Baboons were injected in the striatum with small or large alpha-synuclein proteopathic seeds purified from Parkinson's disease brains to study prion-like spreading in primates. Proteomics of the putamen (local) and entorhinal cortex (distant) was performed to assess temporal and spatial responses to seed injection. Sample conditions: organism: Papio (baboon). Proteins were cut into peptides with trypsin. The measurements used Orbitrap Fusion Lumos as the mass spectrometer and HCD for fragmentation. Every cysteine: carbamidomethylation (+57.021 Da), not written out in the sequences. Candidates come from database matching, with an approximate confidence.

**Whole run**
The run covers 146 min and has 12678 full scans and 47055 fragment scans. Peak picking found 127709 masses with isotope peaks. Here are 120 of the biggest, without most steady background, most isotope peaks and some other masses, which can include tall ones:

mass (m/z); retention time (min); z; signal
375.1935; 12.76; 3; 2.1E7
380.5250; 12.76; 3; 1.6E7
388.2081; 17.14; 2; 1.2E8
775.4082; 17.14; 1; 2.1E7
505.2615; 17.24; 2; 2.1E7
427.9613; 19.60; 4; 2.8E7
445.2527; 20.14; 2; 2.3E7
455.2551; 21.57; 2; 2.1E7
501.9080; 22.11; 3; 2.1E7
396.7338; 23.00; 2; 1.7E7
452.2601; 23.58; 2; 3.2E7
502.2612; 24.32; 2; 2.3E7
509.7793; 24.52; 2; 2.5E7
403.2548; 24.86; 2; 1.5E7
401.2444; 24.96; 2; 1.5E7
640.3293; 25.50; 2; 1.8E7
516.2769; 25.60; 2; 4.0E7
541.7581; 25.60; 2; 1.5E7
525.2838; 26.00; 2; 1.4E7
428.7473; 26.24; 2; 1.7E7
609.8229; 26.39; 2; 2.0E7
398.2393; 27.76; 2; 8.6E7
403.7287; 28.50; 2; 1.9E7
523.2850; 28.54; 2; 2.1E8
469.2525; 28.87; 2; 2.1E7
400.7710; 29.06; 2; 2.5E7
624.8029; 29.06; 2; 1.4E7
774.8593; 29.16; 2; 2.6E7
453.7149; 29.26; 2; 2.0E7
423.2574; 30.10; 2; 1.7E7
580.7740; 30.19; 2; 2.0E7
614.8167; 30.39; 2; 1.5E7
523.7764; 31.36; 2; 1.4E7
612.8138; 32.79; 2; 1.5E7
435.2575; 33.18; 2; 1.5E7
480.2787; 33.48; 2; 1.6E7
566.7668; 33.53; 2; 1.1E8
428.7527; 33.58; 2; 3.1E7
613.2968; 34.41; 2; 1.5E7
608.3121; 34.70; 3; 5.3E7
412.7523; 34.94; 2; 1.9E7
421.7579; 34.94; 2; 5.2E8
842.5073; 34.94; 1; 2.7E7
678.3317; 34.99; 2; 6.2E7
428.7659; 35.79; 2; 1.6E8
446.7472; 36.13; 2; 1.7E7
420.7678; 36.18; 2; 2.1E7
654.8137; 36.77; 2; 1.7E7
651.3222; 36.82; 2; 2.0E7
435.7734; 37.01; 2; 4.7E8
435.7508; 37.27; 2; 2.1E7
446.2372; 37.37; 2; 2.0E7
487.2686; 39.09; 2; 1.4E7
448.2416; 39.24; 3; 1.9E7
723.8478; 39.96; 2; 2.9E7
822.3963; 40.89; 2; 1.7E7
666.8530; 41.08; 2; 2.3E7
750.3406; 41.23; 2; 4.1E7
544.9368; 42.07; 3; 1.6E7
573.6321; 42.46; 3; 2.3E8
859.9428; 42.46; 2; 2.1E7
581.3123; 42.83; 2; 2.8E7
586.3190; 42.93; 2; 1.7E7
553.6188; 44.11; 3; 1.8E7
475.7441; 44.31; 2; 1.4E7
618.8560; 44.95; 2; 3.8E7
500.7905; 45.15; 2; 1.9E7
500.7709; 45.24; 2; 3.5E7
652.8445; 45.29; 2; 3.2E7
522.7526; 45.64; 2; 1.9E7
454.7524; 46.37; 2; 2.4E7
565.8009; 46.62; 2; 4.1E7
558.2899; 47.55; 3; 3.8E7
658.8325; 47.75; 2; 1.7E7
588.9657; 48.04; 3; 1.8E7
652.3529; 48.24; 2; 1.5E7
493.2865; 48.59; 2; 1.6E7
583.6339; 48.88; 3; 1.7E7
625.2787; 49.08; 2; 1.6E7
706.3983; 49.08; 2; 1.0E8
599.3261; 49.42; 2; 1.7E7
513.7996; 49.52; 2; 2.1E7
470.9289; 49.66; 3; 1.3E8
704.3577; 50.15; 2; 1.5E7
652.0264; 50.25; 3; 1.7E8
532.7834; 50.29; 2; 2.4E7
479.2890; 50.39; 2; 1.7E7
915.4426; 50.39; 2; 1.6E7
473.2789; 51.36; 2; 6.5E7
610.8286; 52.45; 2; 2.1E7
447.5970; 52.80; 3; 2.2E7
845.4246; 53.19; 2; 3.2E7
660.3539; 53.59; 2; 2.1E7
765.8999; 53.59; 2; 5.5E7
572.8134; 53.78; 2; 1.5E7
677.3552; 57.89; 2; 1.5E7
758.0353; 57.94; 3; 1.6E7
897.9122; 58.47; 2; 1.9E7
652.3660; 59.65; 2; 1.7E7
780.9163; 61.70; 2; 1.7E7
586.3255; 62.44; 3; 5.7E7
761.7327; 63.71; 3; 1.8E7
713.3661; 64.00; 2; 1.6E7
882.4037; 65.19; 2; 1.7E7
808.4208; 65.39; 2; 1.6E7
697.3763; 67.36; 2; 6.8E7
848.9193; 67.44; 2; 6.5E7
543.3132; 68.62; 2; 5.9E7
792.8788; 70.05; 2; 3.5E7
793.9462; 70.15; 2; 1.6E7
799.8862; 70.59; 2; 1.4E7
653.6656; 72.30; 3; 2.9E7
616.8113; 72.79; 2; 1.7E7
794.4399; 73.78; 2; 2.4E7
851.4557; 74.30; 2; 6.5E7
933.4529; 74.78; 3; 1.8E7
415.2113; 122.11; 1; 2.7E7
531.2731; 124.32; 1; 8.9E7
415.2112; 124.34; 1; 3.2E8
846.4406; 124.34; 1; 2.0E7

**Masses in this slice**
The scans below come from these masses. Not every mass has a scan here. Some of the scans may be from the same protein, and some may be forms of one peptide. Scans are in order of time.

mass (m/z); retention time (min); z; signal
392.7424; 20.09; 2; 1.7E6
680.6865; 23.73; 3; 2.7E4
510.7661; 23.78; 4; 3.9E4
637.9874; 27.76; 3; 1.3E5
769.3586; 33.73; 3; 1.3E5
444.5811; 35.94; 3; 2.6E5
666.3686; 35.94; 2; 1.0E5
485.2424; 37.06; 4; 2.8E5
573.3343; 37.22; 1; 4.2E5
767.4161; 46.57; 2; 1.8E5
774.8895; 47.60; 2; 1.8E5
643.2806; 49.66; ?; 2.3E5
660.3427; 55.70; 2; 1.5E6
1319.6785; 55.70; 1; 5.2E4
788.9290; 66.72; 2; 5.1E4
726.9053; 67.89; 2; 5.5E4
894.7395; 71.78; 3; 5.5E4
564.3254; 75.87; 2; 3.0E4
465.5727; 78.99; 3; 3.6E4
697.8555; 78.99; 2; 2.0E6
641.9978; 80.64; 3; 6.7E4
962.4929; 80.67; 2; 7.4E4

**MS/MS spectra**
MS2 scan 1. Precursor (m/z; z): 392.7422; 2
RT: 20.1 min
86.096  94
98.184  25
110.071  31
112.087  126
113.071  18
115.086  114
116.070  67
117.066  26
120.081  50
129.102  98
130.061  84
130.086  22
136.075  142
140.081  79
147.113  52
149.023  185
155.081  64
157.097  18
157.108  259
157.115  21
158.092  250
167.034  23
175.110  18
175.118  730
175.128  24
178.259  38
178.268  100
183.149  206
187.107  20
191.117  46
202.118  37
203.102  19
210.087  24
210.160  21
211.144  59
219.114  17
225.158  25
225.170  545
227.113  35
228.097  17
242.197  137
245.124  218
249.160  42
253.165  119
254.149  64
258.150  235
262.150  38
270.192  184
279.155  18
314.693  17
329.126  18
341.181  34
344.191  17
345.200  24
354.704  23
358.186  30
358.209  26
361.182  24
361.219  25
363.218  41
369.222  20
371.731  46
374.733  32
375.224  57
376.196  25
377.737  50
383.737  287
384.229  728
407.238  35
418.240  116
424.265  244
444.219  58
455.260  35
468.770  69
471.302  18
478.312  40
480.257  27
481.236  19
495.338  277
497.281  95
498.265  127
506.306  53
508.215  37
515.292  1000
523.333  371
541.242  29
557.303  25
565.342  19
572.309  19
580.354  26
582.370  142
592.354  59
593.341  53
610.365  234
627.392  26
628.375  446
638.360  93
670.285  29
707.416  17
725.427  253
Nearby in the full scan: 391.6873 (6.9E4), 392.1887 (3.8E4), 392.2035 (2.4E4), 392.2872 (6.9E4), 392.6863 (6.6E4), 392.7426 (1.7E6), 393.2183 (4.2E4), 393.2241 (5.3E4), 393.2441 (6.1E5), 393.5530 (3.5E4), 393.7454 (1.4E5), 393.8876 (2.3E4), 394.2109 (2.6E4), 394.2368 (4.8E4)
Candidate: RLPGVSR - very strong, 99%
Assignments:
L/I immonium: 86.096
R-NH3 immonium: 112.087
GV-CO internal: 129.102
PG internal: 155.081
GV internal: 157.097
y1-H2O+: 157.108
y1-NH3+: 158.092
y1+: 175.118
LP-CO internal: 183.149
VS internal: 187.107
LP internal: 211.144
a2+: 242.197
y2-NH3+: 245.124
b2-NH3+: 253.165
PGV internal: 254.149
y5++: 258.150
y2+: 262.150
b2+: 270.192
y6++: 314.693
PGVS internal: 341.181
y3-NH3+: 344.191
y3+: 361.219
prec-H2O++: 383.737
prec-NH3++: 384.229
b4-NH3+: 407.238
y4+: 418.240
b4+: 424.265
a5+: 495.338
y5-H2O+: 497.281
y5-NH3+: 498.265
b5-NH3+: 506.306
y5+: 515.292
b5+: 523.333
a6+: 582.370
b6-H2O+: 592.354
b6-NH3+: 593.341
b6+: 610.365
y6+: 628.375

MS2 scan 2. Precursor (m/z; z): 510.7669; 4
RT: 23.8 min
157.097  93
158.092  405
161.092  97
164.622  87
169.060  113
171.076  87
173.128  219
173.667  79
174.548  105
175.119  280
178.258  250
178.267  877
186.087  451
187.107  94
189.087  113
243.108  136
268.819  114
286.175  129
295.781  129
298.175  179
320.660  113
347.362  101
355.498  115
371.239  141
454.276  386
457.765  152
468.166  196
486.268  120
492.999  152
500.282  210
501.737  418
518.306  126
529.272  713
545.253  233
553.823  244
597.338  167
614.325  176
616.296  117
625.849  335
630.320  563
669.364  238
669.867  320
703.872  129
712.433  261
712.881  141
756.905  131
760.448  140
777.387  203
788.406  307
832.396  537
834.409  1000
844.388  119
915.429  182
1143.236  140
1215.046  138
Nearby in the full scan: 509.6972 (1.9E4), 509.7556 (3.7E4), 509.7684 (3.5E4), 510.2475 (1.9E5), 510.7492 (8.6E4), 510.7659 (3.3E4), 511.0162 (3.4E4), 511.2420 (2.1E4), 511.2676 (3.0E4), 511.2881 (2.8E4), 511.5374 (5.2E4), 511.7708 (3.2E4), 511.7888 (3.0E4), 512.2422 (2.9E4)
Candidate: KASEEASSGSAQPRPPSVVR - very strong, 99%
Assignments:
y1-NH3+: 158.092
y1+: 175.119
SVV internal: 286.175
y8++: 454.276
y9++: 518.306
b5+: 545.253
y10++: 553.823
y11++: 597.338
b6+: 616.296
y12++: 625.849
y13++: 669.364
y13++ 13C: 669.867
y14-H2O++: 703.872
y14++: 712.881
b17++: 834.409

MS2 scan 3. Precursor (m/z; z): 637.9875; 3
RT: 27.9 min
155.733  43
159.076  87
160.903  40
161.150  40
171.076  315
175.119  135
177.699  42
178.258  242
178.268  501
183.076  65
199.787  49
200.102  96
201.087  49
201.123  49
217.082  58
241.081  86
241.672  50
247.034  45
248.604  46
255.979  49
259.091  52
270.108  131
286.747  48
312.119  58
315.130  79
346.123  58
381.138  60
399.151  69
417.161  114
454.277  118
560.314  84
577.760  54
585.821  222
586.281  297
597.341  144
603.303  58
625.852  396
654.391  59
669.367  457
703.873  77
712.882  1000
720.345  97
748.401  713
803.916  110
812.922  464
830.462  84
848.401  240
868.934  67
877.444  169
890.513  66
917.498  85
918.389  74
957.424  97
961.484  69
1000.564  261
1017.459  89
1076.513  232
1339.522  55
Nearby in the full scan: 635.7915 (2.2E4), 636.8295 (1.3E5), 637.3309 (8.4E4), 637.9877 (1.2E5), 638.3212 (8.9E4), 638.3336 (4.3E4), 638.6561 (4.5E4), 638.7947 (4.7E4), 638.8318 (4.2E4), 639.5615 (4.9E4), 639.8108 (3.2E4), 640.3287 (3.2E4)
Against scan 2, this peptide measures about 128.10 Da lighter. The peaks in common include that scan's y1+, y8++, y11++, y12++, y13++ and y14++. Moved by the same mass: scan 2's b5+ to 417.161 (b4+ here).
Candidate: ASEEASSGSAQPRPPSVVR - very strong, 99%
Assignments:
b2+: 159.076
y1+: 175.119
EA-H2O internal: 183.076
AQ internal: 200.102
EA internal: 201.087
SE internal: 217.082
EE-H2O internal: 241.081
EE internal: 259.091
b3-H2O+: 270.108
SEE internal: 346.123
b4-H2O+: 399.151
b4+: 417.161
y8++: 454.277
y11++: 597.341
y12++: 625.852
y6+: 654.391
y13++: 669.367
y14-H2O++: 703.873
y14++: 712.882
y15++: 748.401
y16-H2O++: 803.916
y16++: 812.922
y17-NH3++: 868.934
y17++: 877.444
y8-NH3+: 890.513

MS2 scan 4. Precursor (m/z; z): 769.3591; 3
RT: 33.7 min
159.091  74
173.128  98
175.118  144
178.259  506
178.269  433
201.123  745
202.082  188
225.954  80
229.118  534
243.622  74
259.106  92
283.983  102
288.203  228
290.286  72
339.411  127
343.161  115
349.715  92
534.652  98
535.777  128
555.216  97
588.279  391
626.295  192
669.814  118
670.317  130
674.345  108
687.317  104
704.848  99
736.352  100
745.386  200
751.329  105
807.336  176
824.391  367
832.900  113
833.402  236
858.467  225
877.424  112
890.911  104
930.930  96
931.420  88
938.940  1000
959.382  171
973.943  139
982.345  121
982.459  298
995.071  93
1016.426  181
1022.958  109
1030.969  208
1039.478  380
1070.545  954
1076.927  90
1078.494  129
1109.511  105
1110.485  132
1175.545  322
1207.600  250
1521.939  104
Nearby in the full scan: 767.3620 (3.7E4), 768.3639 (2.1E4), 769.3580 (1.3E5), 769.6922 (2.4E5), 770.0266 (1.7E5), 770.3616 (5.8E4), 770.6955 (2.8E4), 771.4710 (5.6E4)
Candidate: VENSPDQQNSHPDLAQEEIR - very strong, 99%
Assignments:
y1+: 175.118
a2+: 201.123
NS internal: 202.082
b2+: 229.118
y2+: 288.203
b3+: 343.161
y9++: 535.777
y5+: 674.345
y12++: 704.848
y6+: 745.386
y14-NH3++: 824.391
y14++: 832.900
y7+: 858.467
y16++: 938.940
y17-NH3++: 973.943
y17++: 982.459
y18-NH3++: 1030.969
y18++: 1039.478
y9+: 1070.545
y10+: 1207.600

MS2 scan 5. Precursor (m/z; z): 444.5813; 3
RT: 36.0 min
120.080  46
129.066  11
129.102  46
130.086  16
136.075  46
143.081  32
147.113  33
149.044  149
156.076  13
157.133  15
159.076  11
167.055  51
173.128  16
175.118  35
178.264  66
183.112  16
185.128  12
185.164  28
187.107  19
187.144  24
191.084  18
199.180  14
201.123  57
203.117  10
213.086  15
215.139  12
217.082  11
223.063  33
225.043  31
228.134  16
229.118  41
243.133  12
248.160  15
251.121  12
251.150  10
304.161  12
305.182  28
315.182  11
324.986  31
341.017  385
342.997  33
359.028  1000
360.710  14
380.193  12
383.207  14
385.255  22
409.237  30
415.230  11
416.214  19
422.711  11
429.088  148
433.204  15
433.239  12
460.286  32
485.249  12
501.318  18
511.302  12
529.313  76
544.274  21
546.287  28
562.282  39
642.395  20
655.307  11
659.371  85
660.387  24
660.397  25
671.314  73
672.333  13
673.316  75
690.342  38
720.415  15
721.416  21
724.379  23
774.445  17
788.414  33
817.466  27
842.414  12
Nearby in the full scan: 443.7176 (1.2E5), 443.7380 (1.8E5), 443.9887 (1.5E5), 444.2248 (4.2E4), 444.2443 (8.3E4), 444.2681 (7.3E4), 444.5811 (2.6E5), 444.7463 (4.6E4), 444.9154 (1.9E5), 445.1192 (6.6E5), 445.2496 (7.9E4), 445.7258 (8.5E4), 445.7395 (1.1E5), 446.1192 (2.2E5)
Candidate: KWTLLQEQGTK - strong, 90%
Assignments:
y1-H2O+: 129.102
y1-NH3+: 130.086
y1+: 147.113
y2+: 248.160
y3+: 305.182
b2+: 315.182
y4-H2O+: 415.230
y4-NH3+: 416.214
y4+: 433.239
a4+: 501.318
b4-H2O+: 511.302
b4+: 529.313
y5-H2O+: 544.274
y5+: 562.282
b5+: 642.395
y6-H2O+: 672.333
y6-NH3+: 673.316
y6+: 690.342

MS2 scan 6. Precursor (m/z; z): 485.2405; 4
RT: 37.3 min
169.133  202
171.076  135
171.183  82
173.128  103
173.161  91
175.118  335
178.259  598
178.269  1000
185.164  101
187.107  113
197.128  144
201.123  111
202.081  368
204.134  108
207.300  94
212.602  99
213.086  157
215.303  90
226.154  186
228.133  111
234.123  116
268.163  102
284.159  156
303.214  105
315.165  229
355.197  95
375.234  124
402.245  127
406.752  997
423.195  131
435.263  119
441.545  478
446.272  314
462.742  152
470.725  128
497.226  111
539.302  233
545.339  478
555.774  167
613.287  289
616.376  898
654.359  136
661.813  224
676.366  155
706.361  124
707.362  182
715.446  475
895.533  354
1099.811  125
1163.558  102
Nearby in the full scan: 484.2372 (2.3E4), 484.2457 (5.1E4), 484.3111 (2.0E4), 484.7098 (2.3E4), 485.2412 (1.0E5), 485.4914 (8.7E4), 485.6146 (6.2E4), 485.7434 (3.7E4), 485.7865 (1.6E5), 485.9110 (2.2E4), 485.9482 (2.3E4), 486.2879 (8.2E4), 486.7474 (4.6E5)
Candidate: QSVTSLPDADTFHHQVR - very strong, 99%
Assignments:
y1+: 175.118
b3+: 315.165
y3+: 402.245
y11+++: 441.545
y7++: 462.742
y4+: 539.302
y9++: 555.774
y10++: 613.287
y11++: 661.813
y5+: 676.366

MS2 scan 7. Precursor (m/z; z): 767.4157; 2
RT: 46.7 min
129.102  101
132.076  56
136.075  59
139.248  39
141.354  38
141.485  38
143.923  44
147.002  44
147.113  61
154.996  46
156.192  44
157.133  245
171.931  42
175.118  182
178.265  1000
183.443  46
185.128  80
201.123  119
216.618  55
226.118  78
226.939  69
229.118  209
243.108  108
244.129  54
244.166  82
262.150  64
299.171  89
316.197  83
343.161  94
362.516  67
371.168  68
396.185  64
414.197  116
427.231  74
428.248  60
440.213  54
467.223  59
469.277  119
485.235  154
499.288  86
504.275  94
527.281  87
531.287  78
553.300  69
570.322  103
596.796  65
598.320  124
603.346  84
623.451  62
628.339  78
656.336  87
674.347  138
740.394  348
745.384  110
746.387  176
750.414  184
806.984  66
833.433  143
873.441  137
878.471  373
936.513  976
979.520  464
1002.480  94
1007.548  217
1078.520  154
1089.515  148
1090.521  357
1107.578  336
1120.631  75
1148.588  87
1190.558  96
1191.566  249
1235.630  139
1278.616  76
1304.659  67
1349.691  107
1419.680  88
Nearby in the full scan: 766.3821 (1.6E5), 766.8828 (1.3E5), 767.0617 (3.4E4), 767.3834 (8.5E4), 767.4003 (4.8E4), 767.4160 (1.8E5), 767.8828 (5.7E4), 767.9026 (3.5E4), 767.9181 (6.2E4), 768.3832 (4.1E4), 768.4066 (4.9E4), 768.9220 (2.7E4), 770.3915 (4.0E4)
Candidate: ALGGDLAPVPSSPQPK - very strong, 99%
Assignments:
y1-H2O+: 129.102
y1+: 147.113
a2+: 157.133
b2+: 185.128
y2+: 244.166
b4+: 299.171
LGGD internal: 343.161
b5-H2O+: 396.185
b5+: 414.197
y4+: 469.277
a6+: 499.288
y10++: 504.275
b6+: 527.281
a7+: 570.322
b7+: 598.320
y7+: 740.394
y9+: 936.513
y10+: 1007.548
y11+: 1120.631
y14+: 1349.691

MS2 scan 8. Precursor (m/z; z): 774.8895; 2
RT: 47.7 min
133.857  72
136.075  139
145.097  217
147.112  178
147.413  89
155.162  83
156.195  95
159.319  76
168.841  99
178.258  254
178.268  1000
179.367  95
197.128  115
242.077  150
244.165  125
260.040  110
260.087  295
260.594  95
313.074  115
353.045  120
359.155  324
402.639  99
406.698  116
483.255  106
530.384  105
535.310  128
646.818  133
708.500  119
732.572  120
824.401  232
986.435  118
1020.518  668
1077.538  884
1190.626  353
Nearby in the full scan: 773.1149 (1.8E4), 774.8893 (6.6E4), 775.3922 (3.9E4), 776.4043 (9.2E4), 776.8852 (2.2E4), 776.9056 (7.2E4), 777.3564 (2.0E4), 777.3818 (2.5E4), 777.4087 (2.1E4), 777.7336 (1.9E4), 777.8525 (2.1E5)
Candidate: GSDVLGPVSSDSLSTK - strong, 90%
Assignments:
y1+: 147.112
PV internal: 197.128
b3-H2O+: 242.077
b3+: 260.087
b4+: 359.155
y5+: 535.310
y8+: 824.401
y10+: 1020.518
y11+: 1077.538
y12+: 1190.626

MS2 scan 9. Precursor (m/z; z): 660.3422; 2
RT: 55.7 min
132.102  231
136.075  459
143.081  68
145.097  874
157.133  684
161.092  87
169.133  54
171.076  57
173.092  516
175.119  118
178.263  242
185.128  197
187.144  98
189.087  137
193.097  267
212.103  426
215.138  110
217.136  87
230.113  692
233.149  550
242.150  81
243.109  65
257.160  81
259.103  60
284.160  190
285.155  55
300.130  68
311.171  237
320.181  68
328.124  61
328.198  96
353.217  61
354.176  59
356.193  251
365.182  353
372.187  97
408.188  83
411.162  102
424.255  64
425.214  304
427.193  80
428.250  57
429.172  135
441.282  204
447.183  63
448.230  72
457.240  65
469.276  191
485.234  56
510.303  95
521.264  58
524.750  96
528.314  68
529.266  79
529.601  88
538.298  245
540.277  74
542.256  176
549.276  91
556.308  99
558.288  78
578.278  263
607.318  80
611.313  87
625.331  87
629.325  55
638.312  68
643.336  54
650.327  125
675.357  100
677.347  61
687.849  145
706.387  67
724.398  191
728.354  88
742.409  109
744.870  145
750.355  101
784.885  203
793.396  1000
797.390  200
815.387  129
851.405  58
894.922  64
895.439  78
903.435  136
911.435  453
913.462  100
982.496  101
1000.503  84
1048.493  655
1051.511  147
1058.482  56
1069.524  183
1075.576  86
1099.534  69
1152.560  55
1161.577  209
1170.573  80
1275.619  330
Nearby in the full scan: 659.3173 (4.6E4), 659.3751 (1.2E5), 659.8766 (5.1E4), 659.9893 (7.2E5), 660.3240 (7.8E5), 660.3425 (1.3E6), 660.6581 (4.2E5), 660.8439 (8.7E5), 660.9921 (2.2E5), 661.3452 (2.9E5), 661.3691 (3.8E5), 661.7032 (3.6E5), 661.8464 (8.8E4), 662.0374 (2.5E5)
Candidate: AIGGGLSSVGGGSSTI - very strong, 99%
Assignments:
y1+: 132.102
a2+: 157.133
b2+: 185.128
y2-H2O+: 215.138
y2+: 233.149
b3+: 242.150
GGGS internal: 259.103
IGGG internal: 285.155
y3+: 320.181
a5+: 328.198
b5+: 356.193
a6+: 441.282
b6+: 469.276
a7+: 528.314
b7-H2O+: 538.298
b7+: 556.308
y7+: 578.278
b8-H2O+: 625.331
b8+: 643.336
y8+: 677.347
b9-H2O+: 724.398
b9+: 742.409
y10+: 851.405
b13-H2O+: 982.496
b13+: 1000.503
b14-H2O+: 1069.524
b15-H2O+: 1170.573

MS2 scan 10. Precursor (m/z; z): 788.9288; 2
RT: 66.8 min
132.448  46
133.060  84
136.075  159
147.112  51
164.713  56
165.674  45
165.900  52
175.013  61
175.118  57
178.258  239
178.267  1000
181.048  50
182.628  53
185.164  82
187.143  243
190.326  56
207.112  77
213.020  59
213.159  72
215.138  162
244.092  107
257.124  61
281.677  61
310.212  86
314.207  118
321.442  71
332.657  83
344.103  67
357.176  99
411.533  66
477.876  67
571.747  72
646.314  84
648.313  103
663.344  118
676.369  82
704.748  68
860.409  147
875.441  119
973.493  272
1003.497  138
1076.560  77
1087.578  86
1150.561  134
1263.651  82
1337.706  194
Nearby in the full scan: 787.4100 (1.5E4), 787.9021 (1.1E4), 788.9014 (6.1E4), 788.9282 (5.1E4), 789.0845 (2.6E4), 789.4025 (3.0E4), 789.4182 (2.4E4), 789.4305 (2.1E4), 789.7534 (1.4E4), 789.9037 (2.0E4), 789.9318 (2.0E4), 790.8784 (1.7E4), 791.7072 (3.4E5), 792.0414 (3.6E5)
Candidate: VLTLFQNINNCLK - very strong, 99%
Assignments:
y1+: 147.112
a2+: 185.164
b2+: 213.159
b3+: 314.207
y5+: 648.313
y7+: 875.441
y8+: 1003.497
y9+: 1150.561
y10+: 1263.651

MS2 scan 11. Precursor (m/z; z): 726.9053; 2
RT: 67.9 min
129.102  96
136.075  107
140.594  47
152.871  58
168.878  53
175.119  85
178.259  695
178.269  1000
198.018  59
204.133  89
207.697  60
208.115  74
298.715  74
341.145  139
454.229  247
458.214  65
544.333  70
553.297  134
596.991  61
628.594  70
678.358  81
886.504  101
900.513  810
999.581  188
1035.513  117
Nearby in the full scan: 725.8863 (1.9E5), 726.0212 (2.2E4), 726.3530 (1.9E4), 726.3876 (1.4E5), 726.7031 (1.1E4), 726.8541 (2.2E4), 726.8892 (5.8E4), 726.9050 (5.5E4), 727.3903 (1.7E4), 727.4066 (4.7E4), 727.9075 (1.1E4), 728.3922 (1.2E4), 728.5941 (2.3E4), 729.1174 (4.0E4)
Candidate: DPQLVPTIIETAR - strong, 90%
Assignments:
y1+: 175.119
b3+: 341.145
b4+: 454.229
b5+: 553.297
y8+: 900.513
y9+: 999.581

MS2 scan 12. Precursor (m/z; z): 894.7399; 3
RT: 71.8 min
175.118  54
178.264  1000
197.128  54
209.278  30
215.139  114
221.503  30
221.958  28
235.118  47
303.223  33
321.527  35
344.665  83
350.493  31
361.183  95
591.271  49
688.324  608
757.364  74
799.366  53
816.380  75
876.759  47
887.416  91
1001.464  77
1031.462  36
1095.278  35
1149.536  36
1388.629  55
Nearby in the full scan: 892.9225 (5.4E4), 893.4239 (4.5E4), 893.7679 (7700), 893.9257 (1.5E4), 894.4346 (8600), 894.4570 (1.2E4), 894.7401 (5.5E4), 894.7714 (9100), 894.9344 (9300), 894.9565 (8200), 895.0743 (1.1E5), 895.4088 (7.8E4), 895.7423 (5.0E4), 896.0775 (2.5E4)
Candidate: EIENYPHFFLDFENAQPTEGER - strong, 90%
Assignments:
y1+: 175.118
a2+: 215.139
PH internal: 235.118
y6++: 344.665
y3+: 361.183
y5+: 591.271
y6+: 688.324
PHFFLD internal: 757.364
y7+: 816.380
y8+: 887.416
y9+: 1001.464

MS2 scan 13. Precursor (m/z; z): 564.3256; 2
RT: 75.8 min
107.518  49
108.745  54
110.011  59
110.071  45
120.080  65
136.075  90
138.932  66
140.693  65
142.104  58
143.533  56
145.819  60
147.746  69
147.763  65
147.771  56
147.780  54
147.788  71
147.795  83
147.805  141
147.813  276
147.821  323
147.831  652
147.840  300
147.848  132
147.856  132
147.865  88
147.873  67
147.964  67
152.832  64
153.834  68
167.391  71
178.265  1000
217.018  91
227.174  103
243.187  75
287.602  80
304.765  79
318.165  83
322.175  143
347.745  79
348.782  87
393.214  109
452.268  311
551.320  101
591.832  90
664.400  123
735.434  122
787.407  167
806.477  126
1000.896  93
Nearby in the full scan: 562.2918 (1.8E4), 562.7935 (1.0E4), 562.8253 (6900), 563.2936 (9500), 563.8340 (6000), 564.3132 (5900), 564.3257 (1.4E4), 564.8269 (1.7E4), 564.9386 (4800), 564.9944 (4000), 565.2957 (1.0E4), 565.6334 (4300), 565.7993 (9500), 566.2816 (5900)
Candidate: [Gln->pyro-Glu]-QLPAAILYQK - very strong, 99%
Assignments:
Y immonium: 136.075
b3+: 322.175
b4+: 393.214
y8++: 452.268
y4+: 551.320
y5+: 664.400
y6+: 735.434
y7+: 806.477

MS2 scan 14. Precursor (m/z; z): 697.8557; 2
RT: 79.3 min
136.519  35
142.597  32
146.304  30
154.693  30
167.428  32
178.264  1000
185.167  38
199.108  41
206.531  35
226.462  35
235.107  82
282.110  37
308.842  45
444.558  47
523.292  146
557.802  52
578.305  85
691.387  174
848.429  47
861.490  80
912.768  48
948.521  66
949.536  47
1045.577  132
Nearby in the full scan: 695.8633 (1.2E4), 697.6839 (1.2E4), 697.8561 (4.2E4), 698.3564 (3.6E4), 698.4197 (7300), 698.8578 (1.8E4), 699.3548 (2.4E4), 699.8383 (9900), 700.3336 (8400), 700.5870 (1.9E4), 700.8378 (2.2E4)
Candidate: DFSPSGILGAFQR - strong, 90%
Assignments:
a2+: 235.107
y10++: 523.292
y11-H2O++: 557.802
y5+: 578.305
y6+: 691.387
y8+: 861.490
y9+: 948.521
y10+: 1045.577

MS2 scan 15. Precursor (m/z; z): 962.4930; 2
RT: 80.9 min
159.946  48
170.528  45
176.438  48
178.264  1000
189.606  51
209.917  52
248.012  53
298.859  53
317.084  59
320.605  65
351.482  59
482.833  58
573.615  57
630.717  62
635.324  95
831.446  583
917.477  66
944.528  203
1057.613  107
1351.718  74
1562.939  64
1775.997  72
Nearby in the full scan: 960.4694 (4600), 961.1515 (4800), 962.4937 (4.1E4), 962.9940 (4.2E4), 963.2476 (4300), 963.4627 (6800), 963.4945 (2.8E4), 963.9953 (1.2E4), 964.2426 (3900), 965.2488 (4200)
Candidate: LAMQEFM[Oxidation]ILPVGAANFR - strong, 85%
Assignments:
y6+: 635.324
y8+: 831.446
y9+: 944.528
y10+: 1057.613
y12+: 1351.718

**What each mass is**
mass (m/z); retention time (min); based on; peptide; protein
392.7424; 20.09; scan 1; RLPGVSR; KRT6A of Homo sapiens (or a close relative), a contaminant
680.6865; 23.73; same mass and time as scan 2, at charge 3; KASEEASSGSAQPRPPSVVR; OGDHL
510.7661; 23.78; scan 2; KASEEASSGSAQPRPPSVVR; OGDHL
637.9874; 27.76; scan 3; ASEEASSGSAQPRPPSVVR; OGDHL
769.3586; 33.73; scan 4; VENSPDQQNSHPDLAQEEIR; CNTNAP2
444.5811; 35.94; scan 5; KWTLLQEQGTK; KRT6A of Homo sapiens (or a close relative), a contaminant
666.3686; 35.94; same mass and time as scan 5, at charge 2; KWTLLQEQGTK; KRT6A of Homo sapiens (or a close relative), a contaminant
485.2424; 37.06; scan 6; QSVTSLPDADTFHHQVR; EMD
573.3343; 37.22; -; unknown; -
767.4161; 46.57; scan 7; ALGGDLAPVPSSPQPK; PCLO
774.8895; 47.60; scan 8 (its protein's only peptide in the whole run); GSDVLGPVSSDSLSTK; WDR44 (rests on one peptide)
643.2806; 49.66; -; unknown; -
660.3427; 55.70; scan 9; AIGGGLSSVGGGSSTI; KRT6A of Homo sapiens (or a close relative), a contaminant
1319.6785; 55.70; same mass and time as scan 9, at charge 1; AIGGGLSSVGGGSSTI; KRT6A of Homo sapiens (or a close relative), a contaminant
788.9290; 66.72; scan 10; VLTLFQNINNCLK; ARMC10
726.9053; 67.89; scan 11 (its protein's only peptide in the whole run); DPQLVPTIIETAR; NSDHL (rests on one peptide)
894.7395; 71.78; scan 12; EIENYPHFFLDFENAQPTEGER; CYRIA
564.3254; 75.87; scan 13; [Gln->pyro-Glu]-QLPAAILYQK; PCLO
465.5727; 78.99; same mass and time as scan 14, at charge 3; DFSPSGILGAFQR; ATP synthase F(0) complex subunit f, mitochondrial (A0A2I3LL07)
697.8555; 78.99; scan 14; DFSPSGILGAFQR; ATP synthase F(0) complex subunit f, mitochondrial (A0A2I3LL07)
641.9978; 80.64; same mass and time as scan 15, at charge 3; LAMQEFM[Oxidation]ILPVGAANFR; phosphopyruvate hydratase (A0A096MWA8)
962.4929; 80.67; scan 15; LAMQEFM[Oxidation]ILPVGAANFR; phosphopyruvate hydratase (A0A096MWA8)

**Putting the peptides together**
- Scans 1, 5 and 9: 3 peptides of Keratin, type II cytoskeletal 6A (KRT6A, P02538, Homo sapiens), a common contaminant. These scans cover residues 24-30, 194-204 and 534-549 of its 564 residues.
- Scans 2 and 3: 2 peptides of 2-oxoglutarate dehydrogenase-like, mitochondrial (OGDHL, A0A2I3MP74, Papio anubis). These scans cover residues 103-122 of its 1037 residues.
- Scans 7 and 13: 2 peptides of Protein piccolo (PCLO, A0A8I5NH78, Papio anubis). These scans cover residues 615-630 and 4146-4155 of its 5171 residues.